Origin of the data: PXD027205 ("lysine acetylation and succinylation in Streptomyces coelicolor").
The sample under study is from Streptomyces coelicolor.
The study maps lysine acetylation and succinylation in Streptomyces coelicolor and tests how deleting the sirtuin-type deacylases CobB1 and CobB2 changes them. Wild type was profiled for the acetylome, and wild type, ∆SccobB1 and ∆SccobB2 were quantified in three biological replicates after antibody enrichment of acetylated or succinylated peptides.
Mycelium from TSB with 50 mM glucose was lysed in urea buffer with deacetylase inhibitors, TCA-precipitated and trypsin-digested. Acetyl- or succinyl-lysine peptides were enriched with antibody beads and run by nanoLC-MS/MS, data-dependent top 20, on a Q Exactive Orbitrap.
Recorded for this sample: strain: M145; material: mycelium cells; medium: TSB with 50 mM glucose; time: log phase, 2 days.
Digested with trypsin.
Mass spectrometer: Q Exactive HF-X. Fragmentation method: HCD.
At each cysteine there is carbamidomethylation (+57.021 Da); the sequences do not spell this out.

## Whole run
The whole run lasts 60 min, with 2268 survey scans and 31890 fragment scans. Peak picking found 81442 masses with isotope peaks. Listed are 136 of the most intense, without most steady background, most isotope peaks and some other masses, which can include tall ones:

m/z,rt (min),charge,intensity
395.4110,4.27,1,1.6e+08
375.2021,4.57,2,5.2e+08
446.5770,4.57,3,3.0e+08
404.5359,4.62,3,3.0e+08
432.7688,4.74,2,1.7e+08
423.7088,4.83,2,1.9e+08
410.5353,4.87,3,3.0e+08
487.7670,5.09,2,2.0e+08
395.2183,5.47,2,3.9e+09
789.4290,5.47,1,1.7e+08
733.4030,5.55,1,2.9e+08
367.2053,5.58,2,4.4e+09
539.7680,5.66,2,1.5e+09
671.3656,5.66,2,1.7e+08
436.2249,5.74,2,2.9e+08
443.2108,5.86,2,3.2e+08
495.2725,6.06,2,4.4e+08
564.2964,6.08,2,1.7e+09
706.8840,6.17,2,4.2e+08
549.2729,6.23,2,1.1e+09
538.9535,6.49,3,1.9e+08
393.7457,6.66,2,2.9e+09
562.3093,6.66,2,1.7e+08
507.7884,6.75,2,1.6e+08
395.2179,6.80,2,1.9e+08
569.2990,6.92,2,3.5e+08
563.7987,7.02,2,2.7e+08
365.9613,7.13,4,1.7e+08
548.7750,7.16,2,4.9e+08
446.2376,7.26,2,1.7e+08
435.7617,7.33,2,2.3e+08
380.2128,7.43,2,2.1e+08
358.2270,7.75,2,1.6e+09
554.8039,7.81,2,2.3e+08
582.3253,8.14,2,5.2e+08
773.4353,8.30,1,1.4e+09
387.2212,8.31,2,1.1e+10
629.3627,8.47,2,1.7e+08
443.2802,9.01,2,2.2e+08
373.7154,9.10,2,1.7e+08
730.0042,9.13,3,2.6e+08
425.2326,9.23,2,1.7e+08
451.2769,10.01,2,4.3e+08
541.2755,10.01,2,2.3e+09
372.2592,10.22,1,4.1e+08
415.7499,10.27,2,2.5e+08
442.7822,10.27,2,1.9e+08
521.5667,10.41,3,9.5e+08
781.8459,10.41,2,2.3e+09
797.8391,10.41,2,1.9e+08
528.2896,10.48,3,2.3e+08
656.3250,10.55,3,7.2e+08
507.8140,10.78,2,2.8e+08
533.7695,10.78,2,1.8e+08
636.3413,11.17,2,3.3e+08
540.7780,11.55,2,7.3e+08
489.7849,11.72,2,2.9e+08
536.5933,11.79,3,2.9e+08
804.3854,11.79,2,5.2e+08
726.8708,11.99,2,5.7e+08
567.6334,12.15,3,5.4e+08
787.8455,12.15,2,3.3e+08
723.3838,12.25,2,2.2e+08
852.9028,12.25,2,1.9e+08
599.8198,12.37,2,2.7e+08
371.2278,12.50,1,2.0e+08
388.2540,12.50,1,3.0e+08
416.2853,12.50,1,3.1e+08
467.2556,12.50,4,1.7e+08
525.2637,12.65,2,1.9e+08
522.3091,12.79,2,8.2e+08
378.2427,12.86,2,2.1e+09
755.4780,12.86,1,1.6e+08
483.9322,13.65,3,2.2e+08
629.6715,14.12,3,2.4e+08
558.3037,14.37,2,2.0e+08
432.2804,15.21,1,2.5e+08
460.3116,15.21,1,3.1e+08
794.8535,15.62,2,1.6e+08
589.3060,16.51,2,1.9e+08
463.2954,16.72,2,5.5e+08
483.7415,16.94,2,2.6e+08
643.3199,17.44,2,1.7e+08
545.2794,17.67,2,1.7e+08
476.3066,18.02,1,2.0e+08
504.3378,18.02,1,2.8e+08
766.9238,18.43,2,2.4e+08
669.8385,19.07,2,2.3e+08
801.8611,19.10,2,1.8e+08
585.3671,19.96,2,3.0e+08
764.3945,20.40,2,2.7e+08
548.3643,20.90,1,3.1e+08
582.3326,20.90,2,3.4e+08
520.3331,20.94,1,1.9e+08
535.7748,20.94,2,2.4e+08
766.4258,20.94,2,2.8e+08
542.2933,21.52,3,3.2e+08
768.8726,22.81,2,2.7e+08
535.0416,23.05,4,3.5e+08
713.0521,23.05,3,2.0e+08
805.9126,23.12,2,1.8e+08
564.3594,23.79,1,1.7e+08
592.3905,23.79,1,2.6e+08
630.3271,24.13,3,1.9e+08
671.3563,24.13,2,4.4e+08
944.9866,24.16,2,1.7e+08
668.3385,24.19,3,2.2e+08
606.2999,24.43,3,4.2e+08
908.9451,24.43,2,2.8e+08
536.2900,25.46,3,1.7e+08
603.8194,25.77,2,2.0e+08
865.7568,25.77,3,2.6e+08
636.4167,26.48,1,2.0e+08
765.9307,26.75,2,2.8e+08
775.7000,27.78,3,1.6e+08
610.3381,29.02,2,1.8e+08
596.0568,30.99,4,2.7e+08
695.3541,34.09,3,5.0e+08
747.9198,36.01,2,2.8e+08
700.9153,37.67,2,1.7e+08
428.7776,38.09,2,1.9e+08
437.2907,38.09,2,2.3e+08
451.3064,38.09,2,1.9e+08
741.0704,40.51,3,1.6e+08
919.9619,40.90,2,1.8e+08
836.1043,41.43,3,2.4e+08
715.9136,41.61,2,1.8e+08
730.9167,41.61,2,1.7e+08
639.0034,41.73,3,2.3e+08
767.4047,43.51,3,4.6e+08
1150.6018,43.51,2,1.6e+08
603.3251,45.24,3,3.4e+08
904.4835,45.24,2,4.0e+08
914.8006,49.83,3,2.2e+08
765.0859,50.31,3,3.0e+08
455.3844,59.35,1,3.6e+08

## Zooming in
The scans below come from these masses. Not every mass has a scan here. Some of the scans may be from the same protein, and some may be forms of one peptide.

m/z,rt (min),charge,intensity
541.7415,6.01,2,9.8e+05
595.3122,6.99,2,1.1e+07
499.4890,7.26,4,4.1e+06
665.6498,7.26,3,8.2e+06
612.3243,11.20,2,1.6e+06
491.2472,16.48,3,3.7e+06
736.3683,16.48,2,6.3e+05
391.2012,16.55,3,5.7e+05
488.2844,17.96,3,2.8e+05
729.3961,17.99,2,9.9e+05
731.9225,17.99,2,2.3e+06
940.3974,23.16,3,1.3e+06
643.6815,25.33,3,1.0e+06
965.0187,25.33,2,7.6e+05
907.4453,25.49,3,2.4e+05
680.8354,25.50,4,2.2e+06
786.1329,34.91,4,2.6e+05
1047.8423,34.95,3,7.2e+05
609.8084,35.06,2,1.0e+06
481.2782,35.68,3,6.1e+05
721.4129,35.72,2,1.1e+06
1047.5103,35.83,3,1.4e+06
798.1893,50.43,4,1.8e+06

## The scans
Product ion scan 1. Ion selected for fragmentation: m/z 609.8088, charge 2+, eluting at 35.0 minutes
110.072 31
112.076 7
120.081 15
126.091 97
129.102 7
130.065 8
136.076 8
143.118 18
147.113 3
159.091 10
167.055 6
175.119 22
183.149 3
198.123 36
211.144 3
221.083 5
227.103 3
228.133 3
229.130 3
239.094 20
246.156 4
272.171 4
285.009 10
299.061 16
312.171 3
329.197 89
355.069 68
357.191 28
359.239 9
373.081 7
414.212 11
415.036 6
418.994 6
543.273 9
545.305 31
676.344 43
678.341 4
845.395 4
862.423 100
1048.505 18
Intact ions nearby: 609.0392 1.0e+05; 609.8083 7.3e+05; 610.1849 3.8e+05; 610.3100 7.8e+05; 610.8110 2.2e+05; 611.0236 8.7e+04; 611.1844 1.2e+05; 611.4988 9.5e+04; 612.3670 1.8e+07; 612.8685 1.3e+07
Putative peptide: K[Acetyl]WWMGELAR - almost certain
Source protein: Aspartyl/glutamyl-tRNA(Asn/Gln) amidotransferase subunit B (gatB, Q9Z578)
Fragment matches: [(175.119, "y1"), (246.156, "y2"), (359.239, "y3"), (545.305, "y5"), (676.344, "y6"), (862.423, "y7"), (1048.505, "y8"), (357.191, "b2"), (543.273, "b3"), (229.130, "y2-NH3"), (845.395, "y7-NH3"), (143.118, "a1"), (329.197, "a2"), (126.091, "imm(K(ac)-NH3)"), (159.091, "imm(W)")]

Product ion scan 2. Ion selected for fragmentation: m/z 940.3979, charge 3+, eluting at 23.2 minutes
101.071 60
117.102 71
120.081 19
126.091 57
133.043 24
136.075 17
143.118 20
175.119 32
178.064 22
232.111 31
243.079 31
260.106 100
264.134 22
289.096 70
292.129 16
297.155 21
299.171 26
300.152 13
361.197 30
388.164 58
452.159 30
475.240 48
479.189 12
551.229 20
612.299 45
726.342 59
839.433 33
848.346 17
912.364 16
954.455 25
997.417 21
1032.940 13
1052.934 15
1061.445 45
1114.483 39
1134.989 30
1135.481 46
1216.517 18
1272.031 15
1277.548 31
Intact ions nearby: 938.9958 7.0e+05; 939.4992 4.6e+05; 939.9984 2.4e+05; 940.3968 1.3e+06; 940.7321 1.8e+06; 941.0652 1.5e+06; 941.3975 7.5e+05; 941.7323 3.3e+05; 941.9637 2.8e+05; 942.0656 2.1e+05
Putative peptide: VCQYFGAK[Acetyl]EECQYCDINHNWR - almost certain
Source protein: Radical SAM protein (SCO6148, Q9ZBU0)
Fragment matches: [(175.119, "y1"), (361.197, "y2"), (475.240, "y3"), (612.299, "y4"), (726.342, "y5"), (839.433, "y6"), (954.455, "y7"), (1114.483, "y8"), (1277.548, "y9"), (912.364, "y13(2+)"), (997.417, "y14(2+)"), (1032.940, "y15(2+)"), (1061.445, "y16(2+)"), (1134.989, "y17(2+)"), (1216.517, "y18(2+)"), (260.106, "b2"), (388.164, "b3"), (551.229, "b4"), (1052.934, "y16-NH3(2+)"), (1272.031, "y19-NH3(2+)"), (232.111, "a2"), (264.134, "internal QY-CO"), (289.096, "internal CQ"), (292.129, "internal QY"), (299.171, "internal GAK[Acetyl]"), (452.159, "internal CQY"), (101.071, "imm(Q)"), (120.081, "imm(F)"), (126.091, "imm(K(ac)-NH3)"), (133.043, "imm(C(cam))"), (136.075, "imm(Y)"), (143.118, "imm(K(ac))"), (1135.481, "y17(2+)+i")]

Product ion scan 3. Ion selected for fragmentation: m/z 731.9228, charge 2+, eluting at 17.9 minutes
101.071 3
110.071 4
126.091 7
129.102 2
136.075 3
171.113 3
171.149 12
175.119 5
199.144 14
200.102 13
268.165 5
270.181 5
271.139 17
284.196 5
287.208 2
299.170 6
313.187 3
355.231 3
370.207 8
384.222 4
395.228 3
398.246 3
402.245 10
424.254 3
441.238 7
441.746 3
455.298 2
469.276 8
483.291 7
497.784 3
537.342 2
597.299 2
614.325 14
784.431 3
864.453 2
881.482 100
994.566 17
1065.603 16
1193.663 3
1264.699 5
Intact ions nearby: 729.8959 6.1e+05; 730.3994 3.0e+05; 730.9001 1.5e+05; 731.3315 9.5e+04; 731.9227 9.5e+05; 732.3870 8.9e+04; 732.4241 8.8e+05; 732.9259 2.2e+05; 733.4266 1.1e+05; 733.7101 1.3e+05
Putative peptide: VVAQALPK[Acetyl]PDVQR - almost certain
Source protein: Radical SAM protein (SCO6148, Q9ZBU0)
Fragment matches: [(175.119, "y1"), (402.245, "y3"), (614.325, "y5"), (784.431, "y6"), (881.482, "y7"), (994.566, "y8"), (497.784, "y8(2+)"), (1065.603, "y9"), (1193.663, "y10"), (1264.699, "y11"), (199.144, "b2"), (270.181, "b3"), (469.276, "b5"), (597.299, "y5-NH3"), (864.453, "y7-NH3"), (171.149, "a2"), (171.113, "internal VA"), (200.102, "internal AQ"), (268.165, "internal PK[Acetyl]"), (271.139, "internal AQA"), (299.170, "internal VAQ"), (313.187, "internal QAL"), (370.207, "internal VAQA"), (384.222, "internal AQAL"), (101.071, "imm(Q)"), (126.091, "imm(K(ac)-NH3)")]

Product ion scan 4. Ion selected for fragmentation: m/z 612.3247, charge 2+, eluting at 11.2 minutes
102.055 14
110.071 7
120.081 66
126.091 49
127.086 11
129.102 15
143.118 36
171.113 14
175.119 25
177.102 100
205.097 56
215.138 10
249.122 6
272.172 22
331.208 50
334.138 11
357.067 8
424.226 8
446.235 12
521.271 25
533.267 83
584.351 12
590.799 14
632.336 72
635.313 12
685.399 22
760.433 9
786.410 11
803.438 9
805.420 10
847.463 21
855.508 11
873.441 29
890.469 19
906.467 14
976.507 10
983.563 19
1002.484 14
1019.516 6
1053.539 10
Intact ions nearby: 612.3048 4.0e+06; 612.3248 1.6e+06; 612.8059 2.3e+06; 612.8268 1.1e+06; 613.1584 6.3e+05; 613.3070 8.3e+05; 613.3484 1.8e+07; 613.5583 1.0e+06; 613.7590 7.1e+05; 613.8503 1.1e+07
Putative peptide: AVFTK[Acetyl]NPNYK - almost certain
Source protein: Lipoprotein oligopeptide binding protein (SCO1655, Q9RJ53)
Fragment matches: [(521.271, "y4"), (635.313, "y5"), (805.420, "y6"), (906.467, "y7"), (1053.539, "y8"), (171.113, "b2"), (129.102, "y1-H2O"), (143.118, "a2"), (533.267, "internal FTK[Acetyl]N"), (120.081, "imm(F)"), (126.091, "imm(K(ac)-NH3)")]

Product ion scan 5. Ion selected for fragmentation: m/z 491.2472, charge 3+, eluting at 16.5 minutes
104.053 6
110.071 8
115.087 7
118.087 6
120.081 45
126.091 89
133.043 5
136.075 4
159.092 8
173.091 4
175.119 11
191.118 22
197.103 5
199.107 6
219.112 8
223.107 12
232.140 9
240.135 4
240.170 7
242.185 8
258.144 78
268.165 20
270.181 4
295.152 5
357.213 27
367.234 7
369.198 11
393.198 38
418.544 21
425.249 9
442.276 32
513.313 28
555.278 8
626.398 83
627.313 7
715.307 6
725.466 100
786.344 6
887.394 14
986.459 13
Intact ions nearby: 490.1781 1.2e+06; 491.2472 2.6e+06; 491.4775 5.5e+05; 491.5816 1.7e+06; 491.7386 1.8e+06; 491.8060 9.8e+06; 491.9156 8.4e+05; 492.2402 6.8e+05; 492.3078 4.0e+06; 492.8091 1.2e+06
Putative peptide: FAPK[Acetyl]VTACWHGR - almost certain
Source protein: Pyrrolo-quinoline quinone repeat domain-containing protein (SCO3998, Q9ADQ7)
Fragment matches: [(175.119, "y1"), (232.140, "y2"), (369.198, "y3"), (555.278, "y4"), (715.307, "y5"), (786.344, "y6"), (887.394, "y7"), (986.459, "y8"), (627.313, "y10(2+)"), (418.544, "y10(3+)"), (219.112, "b2"), (191.118, "a2"), (367.234, "internal PK[Acetyl]V"), (110.071, "imm(H)"), (120.081, "imm(F)"), (126.091, "imm(K(ac)-NH3)"), (133.043, "imm(C(cam))"), (159.092, "imm(W)")]

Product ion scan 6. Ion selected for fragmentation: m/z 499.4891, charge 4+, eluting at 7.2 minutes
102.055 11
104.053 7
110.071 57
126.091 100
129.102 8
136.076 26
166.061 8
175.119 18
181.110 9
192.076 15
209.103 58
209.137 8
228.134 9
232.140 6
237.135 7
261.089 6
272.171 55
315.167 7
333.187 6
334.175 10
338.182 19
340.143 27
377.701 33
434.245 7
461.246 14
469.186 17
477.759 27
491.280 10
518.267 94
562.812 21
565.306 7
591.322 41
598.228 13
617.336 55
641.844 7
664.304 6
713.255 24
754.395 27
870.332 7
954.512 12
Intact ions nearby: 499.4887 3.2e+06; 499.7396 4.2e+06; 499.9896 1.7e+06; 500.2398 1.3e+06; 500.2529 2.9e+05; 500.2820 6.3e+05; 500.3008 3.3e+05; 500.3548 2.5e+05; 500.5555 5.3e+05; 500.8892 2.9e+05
Putative peptide: AHMEEDTGK[Acetyl]SLHVGGATGR - almost certain
Source protein: Aspartyl/glutamyl-tRNA(Asn/Gln) amidotransferase subunit B (gatB, Q9Z578)
Fragment matches: [(175.119, "y1"), (232.140, "y2"), (333.187, "y3"), (461.246, "y5"), (518.267, "y6"), (617.336, "y7"), (754.395, "y8"), (377.701, "y8(2+)"), (434.245, "y9(2+)"), (954.512, "y10"), (477.759, "y10(2+)"), (562.812, "y11(2+)"), (591.322, "y12(2+)"), (641.844, "y13(2+)"), (209.103, "b2"), (340.143, "b3"), (469.186, "b4"), (598.228, "b5"), (713.255, "b6"), (181.110, "a2"), (228.134, "internal GK[Acetyl]"), (237.135, "internal HV"), (261.089, "internal ME"), (315.167, "internal GK[Acetyl]S"), (338.182, "internal SLH"), (102.055, "imm(E)"), (104.053, "imm(M)"), (110.071, "imm(H)"), (126.091, "imm(K(ac)-NH3)")]

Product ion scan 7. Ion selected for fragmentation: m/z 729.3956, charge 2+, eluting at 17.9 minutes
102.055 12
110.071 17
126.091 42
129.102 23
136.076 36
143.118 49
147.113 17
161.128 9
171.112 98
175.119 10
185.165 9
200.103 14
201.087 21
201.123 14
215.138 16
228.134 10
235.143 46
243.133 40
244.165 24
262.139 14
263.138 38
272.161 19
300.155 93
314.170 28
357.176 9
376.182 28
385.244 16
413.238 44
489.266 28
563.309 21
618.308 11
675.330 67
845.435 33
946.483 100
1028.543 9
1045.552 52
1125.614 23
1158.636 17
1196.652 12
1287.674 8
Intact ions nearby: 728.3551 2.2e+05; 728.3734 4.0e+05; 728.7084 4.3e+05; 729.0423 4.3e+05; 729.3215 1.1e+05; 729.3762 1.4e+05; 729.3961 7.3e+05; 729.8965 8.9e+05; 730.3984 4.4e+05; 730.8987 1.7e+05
Putative peptide: VAELVTK[Acetyl]GELNDK - almost certain
Source protein: Aspartyl/glutamyl-tRNA(Asn/Gln) amidotransferase subunit B (gatB, Q9Z578)
Fragment matches: [(147.113, "y1"), (262.139, "y2"), (376.182, "y3"), (489.266, "y4"), (618.308, "y5"), (675.330, "y6"), (845.435, "y7"), (946.483, "y8"), (1045.552, "y9"), (1158.636, "y10"), (1287.674, "y11"), (171.112, "b2"), (300.155, "b3"), (413.238, "b4"), (1196.652, "b11"), (129.102, "y1-H2O"), (143.118, "a2"), (272.161, "a3"), (385.244, "a4"), (201.087, "internal AE"), (201.123, "internal VT"), (215.138, "internal EL-CO"), (228.134, "internal K[Acetyl]G"), (243.133, "internal EL"), (314.170, "internal AEL"), (357.176, "internal K[Acetyl]GE"), (102.055, "imm(E)"), (126.091, "imm(K(ac)-NH3)")]

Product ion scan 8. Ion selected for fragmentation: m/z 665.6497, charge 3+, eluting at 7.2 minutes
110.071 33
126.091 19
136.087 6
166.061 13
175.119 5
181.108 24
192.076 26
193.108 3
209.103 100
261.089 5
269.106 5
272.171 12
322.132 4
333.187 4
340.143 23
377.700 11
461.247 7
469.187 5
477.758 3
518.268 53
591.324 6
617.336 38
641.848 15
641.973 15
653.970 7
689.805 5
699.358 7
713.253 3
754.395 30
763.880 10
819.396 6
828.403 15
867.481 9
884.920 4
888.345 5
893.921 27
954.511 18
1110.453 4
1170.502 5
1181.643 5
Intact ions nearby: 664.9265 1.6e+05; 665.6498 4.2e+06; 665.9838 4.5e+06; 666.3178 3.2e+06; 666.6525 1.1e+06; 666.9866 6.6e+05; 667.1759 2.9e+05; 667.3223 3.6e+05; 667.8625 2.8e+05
Same neutral mass as scan 6, in a different charge state and at about the same time. Recurring here: that scan's y6, y7, y8, y8(2+), y10, y10(2+), y12(2+) and y13(2+).
Putative peptide: AHMEEDTGK[Acetyl]SLHVGGATGR - almost certain
Source protein: Aspartyl/glutamyl-tRNA(Asn/Gln) amidotransferase subunit B (gatB, Q9Z578)
Fragment matches: [(175.119, "y1"), (333.187, "y3"), (461.247, "y5"), (518.268, "y6"), (617.336, "y7"), (754.395, "y8"), (377.700, "y8(2+)"), (867.481, "y9"), (954.511, "y10"), (477.758, "y10(2+)"), (1181.643, "y12"), (591.324, "y12(2+)"), (641.848, "y13(2+)"), (699.358, "y14(2+)"), (763.880, "y15(2+)"), (828.403, "y16(2+)"), (893.921, "y17(2+)"), (641.973, "y18(3+)"), (209.103, "b2"), (340.143, "b3"), (469.187, "b4"), (713.253, "b6"), (689.805, "b12(2+)"), (819.396, "y16-H2O(2+)"), (884.920, "y17-H2O(2+)"), (322.132, "b3-H2O"), (1110.453, "b10-H2O"), (181.108, "a2"), (261.089, "internal ME"), (269.106, "internal HM"), (110.071, "imm(H)"), (126.091, "imm(K(ac)-NH3)")]

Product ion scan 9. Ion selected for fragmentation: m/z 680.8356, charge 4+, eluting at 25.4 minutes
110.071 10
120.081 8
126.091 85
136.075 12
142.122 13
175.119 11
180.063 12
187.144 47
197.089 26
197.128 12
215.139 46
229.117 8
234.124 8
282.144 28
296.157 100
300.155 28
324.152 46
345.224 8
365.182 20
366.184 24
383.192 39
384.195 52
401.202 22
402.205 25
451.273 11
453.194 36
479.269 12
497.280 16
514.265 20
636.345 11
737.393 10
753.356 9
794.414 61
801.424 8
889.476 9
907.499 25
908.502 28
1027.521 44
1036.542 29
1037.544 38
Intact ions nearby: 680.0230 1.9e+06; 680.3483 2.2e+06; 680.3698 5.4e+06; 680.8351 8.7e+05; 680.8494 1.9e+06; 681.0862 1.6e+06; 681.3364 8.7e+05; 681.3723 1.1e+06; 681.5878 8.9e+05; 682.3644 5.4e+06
Putative peptide: LTLDYTTDHYGAATK[Acetyl]PEFEHLQK - about even
Source protein: Lipoprotein oligopeptide binding protein (SCO1655, Q9RJ53), if the peptide is right
Fragment matches: [(801.424, "y6"), (1027.521, "y8"), (514.265, "y8(2+)"), (215.139, "b2"), (636.345, "y5-H2O"), (197.128, "b2-H2O"), (753.356, "b14-H2O(2+)"), (187.144, "a2"), (110.071, "imm(H)"), (120.081, "imm(F)"), (126.091, "imm(K(ac)-NH3)"), (136.075, "imm(Y)")]

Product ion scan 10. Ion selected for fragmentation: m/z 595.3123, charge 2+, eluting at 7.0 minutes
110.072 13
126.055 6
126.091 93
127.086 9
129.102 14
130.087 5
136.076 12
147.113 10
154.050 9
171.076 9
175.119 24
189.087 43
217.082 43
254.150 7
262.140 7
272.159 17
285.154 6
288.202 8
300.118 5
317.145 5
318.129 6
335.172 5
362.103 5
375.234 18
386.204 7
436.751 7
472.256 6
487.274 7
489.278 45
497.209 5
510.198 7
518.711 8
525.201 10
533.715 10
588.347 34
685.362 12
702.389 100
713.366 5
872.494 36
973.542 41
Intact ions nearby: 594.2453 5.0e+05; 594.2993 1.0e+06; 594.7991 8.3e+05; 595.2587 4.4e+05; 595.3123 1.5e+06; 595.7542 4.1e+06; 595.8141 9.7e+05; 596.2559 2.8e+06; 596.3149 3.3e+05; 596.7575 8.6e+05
Putative peptide: SETK[Acetyl]NVNSLR - almost certain
Source protein: Aspartyl/glutamyl-tRNA(Asn/Gln) amidotransferase subunit B (gatB, Q9Z578)
Fragment matches: [(175.119, "y1"), (288.202, "y2"), (375.234, "y3"), (489.278, "y4"), (588.347, "y5"), (702.389, "y6"), (872.494, "y7"), (436.751, "y7(2+)"), (973.542, "y8"), (487.274, "y8(2+)"), (217.082, "b2"), (318.129, "b3"), (472.256, "y4-NH3"), (685.362, "y6-NH3"), (300.118, "b3-H2O"), (189.087, "a2"), (254.150, "internal TK[Acetyl]-H2O"), (272.159, "internal TK[Acetyl]"), (285.154, "internal K[Acetyl]N"), (386.204, "internal TK[Acetyl]N"), (126.091, "imm(K(ac)-NH3)")]

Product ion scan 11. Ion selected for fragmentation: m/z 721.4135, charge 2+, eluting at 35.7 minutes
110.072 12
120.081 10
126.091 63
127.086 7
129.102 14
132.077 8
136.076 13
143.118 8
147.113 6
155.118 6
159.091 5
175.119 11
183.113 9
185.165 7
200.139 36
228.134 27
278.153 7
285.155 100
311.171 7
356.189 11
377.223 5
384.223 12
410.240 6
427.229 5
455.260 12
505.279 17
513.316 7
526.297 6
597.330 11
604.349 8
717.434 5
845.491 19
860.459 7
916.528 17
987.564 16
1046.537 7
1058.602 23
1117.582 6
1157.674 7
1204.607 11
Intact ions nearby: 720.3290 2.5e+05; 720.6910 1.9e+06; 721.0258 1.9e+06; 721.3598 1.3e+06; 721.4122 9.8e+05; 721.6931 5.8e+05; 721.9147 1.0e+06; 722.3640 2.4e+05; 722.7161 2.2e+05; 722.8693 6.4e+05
Putative peptide: GGK[Acetyl]VAAAGALVGAVMK - almost certain
Source protein: Aspartyl/glutamyl-tRNA(Asn/Gln) amidotransferase subunit B (gatB, Q9Z578)
Fragment matches: [(147.113, "y1"), (278.153, "y2"), (377.223, "y3"), (505.279, "y5"), (604.349, "y6"), (717.434, "y7"), (845.491, "y9"), (916.528, "y10"), (987.564, "y11"), (1058.602, "y12"), (1157.674, "y13"), (285.155, "b3"), (384.223, "b4"), (455.260, "b5"), (526.297, "b6"), (597.330, "b7"), (129.102, "y1-H2O"), (200.139, "internal GK[Acetyl]-CO"), (228.134, "internal GK[Acetyl]"), (126.091, "imm(K(ac)-NH3)"), (143.118, "imm(K(ac))")]

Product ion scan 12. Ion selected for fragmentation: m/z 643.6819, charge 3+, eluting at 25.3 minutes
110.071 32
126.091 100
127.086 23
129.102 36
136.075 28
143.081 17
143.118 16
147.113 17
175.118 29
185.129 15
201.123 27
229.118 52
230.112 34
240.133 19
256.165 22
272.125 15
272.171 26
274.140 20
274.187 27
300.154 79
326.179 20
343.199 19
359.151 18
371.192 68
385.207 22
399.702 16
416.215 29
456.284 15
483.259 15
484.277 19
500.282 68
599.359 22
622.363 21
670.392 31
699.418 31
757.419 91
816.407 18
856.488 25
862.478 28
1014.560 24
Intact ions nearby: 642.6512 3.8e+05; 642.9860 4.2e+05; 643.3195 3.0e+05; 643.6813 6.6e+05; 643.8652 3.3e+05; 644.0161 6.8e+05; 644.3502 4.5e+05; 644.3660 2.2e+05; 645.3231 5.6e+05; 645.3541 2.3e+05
Putative peptide: TQEVTSK[Acetyl]VSAVSAVPEVR - almost certain
Source protein: Cytidylate kinase (cmk, Q9EWW6)
Fragment matches: [(175.118, "y1"), (274.187, "y2"), (500.282, "y4"), (599.359, "y5"), (670.392, "y6"), (757.419, "y7"), (856.488, "y8"), (1014.560, "y10"), (230.112, "b2"), (359.151, "b3"), (816.407, "b7"), (483.259, "y4-NH3"), (399.702, "b7-H2O(2+)"), (126.091, "imm(K(ac)-NH3)"), (143.118, "imm(K(ac))")]

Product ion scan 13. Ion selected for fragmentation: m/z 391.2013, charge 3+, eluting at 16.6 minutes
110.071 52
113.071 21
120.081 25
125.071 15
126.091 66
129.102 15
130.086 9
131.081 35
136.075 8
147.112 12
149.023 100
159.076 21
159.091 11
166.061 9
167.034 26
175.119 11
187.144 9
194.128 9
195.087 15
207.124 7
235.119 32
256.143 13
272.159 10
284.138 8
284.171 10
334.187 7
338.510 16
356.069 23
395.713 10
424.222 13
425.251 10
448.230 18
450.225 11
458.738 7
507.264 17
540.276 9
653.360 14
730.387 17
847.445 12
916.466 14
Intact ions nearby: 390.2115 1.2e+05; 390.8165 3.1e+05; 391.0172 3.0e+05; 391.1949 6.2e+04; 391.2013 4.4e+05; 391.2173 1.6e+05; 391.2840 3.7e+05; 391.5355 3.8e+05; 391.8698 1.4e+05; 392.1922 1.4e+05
Putative peptide: GTPWEK[Acetyl]FHK - highly likely
Source protein: Lipoprotein oligopeptide binding protein (SCO1655, Q9RJ53)
Fragment matches: [(147.112, "y1"), (284.171, "y2"), (730.387, "y5"), (916.466, "y6"), (458.738, "y6(2+)"), (507.264, "y7(2+)"), (338.510, "y7(3+)"), (159.076, "b2"), (129.102, "y1-H2O"), (130.086, "y1-NH3"), (450.225, "y6-NH3(2+)"), (131.081, "a2"), (110.071, "imm(H)"), (120.081, "imm(F)"), (126.091, "imm(K(ac)-NH3)"), (159.091, "imm(W)")]

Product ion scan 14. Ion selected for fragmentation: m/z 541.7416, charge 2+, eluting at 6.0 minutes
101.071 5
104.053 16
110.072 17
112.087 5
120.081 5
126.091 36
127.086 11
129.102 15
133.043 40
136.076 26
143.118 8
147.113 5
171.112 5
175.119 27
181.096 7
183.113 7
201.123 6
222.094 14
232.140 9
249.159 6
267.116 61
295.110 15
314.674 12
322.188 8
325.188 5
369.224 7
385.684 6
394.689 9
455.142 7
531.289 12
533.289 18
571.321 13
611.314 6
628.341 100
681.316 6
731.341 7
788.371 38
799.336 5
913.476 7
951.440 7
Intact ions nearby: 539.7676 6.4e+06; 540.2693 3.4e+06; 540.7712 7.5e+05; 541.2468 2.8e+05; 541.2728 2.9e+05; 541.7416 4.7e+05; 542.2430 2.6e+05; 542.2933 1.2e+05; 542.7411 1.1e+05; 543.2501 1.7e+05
Putative peptide: MYCPGK[Acetyl]ER - almost certain
Source protein: Radical SAM protein (SCO6148, Q9ZBU0)
Fragment matches: [(175.119, "y1"), (531.289, "y4"), (628.341, "y5"), (314.674, "y5(2+)"), (788.371, "y6"), (394.689, "y6(2+)"), (951.440, "y7"), (295.110, "b2"), (455.142, "b3"), (611.314, "y5-NH3"), (385.684, "y6-H2O(2+)"), (267.116, "a2"), (325.188, "internal PGK[Acetyl]"), (104.053, "imm(M)"), (112.087, "imm(R-NH3)"), (126.091, "imm(K(ac)-NH3)"), (133.043, "imm(C(cam))"), (136.076, "imm(Y)"), (143.118, "imm(K(ac))")]

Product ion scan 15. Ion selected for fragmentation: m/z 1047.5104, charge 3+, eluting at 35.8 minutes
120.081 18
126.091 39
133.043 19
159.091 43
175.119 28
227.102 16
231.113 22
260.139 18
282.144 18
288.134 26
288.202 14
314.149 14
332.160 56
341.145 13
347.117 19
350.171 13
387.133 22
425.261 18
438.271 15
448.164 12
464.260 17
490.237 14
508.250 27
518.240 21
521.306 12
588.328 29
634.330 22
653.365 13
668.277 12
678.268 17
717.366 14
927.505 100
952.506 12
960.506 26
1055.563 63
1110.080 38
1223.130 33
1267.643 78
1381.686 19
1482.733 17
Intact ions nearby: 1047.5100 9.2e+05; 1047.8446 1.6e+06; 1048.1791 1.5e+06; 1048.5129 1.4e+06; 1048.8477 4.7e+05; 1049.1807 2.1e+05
Putative peptide: FTTWCPEPTTPLGK[Acetyl]TNPDGAPLEYHIR - almost certain
Source protein: Radical SAM protein (SCO6148, Q9ZBU0)
Fragment matches: [(175.119, "y1"), (288.202, "y2"), (425.261, "y3"), (588.328, "y4"), (717.366, "y5"), (927.505, "y7"), (464.260, "y7(2+)"), (1055.563, "y9"), (1267.643, "y11"), (634.330, "y11(2+)"), (1381.686, "y12"), (1482.733, "y13"), (960.506, "y17(2+)"), (1110.080, "y20(2+)"), (1223.130, "y22(2+)"), (350.171, "b3"), (231.113, "b2-H2O"), (332.160, "b3-H2O"), (518.240, "b4-H2O"), (678.268, "b5-H2O"), (227.102, "internal PE"), (260.139, "internal TW-CO"), (288.134, "internal TW"), (341.145, "internal PDGA"), (347.117, "internal WC"), (387.133, "internal CPE"), (438.271, "internal PLGK[Acetyl]"), (448.164, "internal TWC"), (653.365, "internal PLGK[Acetyl]TN"), (120.081, "imm(F)"), (126.091, "imm(K(ac)-NH3)"), (133.043, "imm(C(cam))"), (159.091, "imm(W)")]

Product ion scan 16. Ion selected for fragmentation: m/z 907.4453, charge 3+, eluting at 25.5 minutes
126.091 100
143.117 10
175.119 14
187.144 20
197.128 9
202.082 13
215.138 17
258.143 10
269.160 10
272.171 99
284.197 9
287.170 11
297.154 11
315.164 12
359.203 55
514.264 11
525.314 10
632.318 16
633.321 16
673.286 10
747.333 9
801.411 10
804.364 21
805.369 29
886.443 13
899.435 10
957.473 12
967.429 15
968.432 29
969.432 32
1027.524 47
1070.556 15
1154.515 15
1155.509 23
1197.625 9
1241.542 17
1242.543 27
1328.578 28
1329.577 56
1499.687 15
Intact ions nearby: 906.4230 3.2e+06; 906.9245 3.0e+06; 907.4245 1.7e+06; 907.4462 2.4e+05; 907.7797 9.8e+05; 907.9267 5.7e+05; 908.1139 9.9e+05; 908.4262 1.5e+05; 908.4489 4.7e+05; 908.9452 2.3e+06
Putative peptide: LTLDYTTDHYGAATK[Acetyl]PEFEHLQK - highly likely
Source protein: Lipoprotein oligopeptide binding protein (SCO1655, Q9RJ53)
Fragment matches: [(525.314, "y4"), (1027.524, "y8"), (514.264, "y8(2+)"), (1197.625, "y9"), (215.138, "b2"), (258.143, "y2-NH3"), (197.128, "b2-H2O"), (187.144, "a2"), (126.091, "imm(K(ac)-NH3)"), (143.117, "imm(K(ac))")]

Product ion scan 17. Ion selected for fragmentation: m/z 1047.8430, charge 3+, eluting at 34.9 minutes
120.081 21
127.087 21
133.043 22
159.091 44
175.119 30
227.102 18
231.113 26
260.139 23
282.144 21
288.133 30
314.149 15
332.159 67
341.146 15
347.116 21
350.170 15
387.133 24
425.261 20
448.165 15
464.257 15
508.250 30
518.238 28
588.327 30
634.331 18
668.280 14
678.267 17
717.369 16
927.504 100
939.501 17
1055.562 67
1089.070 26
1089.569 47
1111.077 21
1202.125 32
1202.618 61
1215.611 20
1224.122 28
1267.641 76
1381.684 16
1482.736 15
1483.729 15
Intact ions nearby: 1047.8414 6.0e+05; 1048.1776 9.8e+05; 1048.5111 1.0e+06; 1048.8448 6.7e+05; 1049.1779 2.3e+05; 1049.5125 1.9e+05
Putative peptide: FTTWCPEPTTPLGK[Acetyl]TNPDGAPLEYHIR picked at isotope +1 - highly likely
Source protein: Radical SAM protein (SCO6148, Q9ZBU0)
Fragment matches: [(175.119, "y1"), (425.261, "y3"), (588.327, "y4"), (717.369, "y5"), (927.504, "y7"), (464.257, "y7(2+)"), (1055.562, "y9"), (1267.641, "y11"), (634.331, "y11(2+)"), (1381.684, "y12"), (1482.736, "y13"), (350.170, "b3"), (231.113, "b2-H2O"), (332.159, "b3-H2O"), (518.238, "b4-H2O"), (678.267, "b5-H2O"), (227.102, "internal PE"), (260.139, "internal TW-CO"), (288.133, "internal TW"), (341.146, "internal PDGA"), (347.116, "internal WC"), (387.133, "internal CPE"), (448.165, "internal TWC"), (120.081, "imm(F)"), (133.043, "imm(C(cam))"), (159.091, "imm(W)"), (1483.729, "y13+i")]

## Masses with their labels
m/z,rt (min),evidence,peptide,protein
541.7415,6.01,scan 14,MYCPGK[Acetyl]ER,Radical SAM protein (Q9ZBU0)
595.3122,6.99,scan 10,SETK[Acetyl]NVNSLR,gatB
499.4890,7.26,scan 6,AHMEEDTGK[Acetyl]SLHVGGATGR,gatB
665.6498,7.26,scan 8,AHMEEDTGK[Acetyl]SLHVGGATGR,gatB
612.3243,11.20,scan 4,AVFTK[Acetyl]NPNYK,Lipoprotein oligopeptide binding protein (Q9RJ53)
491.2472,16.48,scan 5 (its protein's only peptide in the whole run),FAPK[Acetyl]VTACWHGR,Pyrrolo-quinoline quinone repeat domain-containing protein (Q9ADQ7) (rests on one peptide)
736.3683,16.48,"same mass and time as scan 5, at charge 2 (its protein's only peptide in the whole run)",FAPK[Acetyl]VTACWHGR,Pyrrolo-quinoline quinone repeat domain-containing protein (Q9ADQ7) (rests on one peptide)
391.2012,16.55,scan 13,GTPWEK[Acetyl]FHK,Lipoprotein oligopeptide binding protein (Q9RJ53)
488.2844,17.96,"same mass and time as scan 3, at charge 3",VVAQALPK[Acetyl]PDVQR,Radical SAM protein (Q9ZBU0)
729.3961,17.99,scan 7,VAELVTK[Acetyl]GELNDK,gatB
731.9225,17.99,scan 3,VVAQALPK[Acetyl]PDVQR,Radical SAM protein (Q9ZBU0)
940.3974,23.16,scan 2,VCQYFGAK[Acetyl]EECQYCDINHNWR,Radical SAM protein (Q9ZBU0)
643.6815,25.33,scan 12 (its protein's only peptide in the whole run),TQEVTSK[Acetyl]VSAVSAVPEVR,cmk (rests on one peptide)
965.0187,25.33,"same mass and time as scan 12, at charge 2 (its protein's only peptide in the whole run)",TQEVTSK[Acetyl]VSAVSAVPEVR,cmk (rests on one peptide)
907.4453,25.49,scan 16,LTLDYTTDHYGAATK[Acetyl]PEFEHLQK,Lipoprotein oligopeptide binding protein (Q9RJ53)
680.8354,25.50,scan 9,LTLDYTTDHYGAATK[Acetyl]PEFEHLQK (uncertain),"Lipoprotein oligopeptide binding protein (Q9RJ53), if the peptide is right"
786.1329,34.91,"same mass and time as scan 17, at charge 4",FTTWCPEPTTPLGK[Acetyl]TNPDGAPLEYHIR picked at isotope +1,Radical SAM protein (Q9ZBU0)
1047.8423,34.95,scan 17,FTTWCPEPTTPLGK[Acetyl]TNPDGAPLEYHIR picked at isotope +1,Radical SAM protein (Q9ZBU0)
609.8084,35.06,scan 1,K[Acetyl]WWMGELAR,gatB
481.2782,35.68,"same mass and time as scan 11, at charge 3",GGK[Acetyl]VAAAGALVGAVMK,gatB
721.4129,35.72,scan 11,GGK[Acetyl]VAAAGALVGAVMK,gatB
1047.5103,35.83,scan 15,FTTWCPEPTTPLGK[Acetyl]TNPDGAPLEYHIR,Radical SAM protein (Q9ZBU0)
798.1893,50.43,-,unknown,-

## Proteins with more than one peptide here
- Scans 1, 6, 7, 8, 10 and 11: 5 peptides of Aspartyl/glutamyl-tRNA(Asn/Gln) amidotransferase subunit B (gatB, Q9Z578). These scans cover residues 136-154, 237-246, 369-377, 399-411 and 465-480 of its 504 residues.
- Scans 2, 3, 14, 15 and 17: 4 peptides of Radical SAM protein (SCO6148, Q9ZBU0). These scans cover residues 166-186, 262-274, 297-304 and 369-395 of its 442 residues.
- Scans 4, 13 and 16: 3 peptides of Lipoprotein oligopeptide binding protein (SCO1655, Q9RJ53). These scans cover residues 216-225, 372-394 and 408-416 of its 534 residues. Scan 9 may belong here too.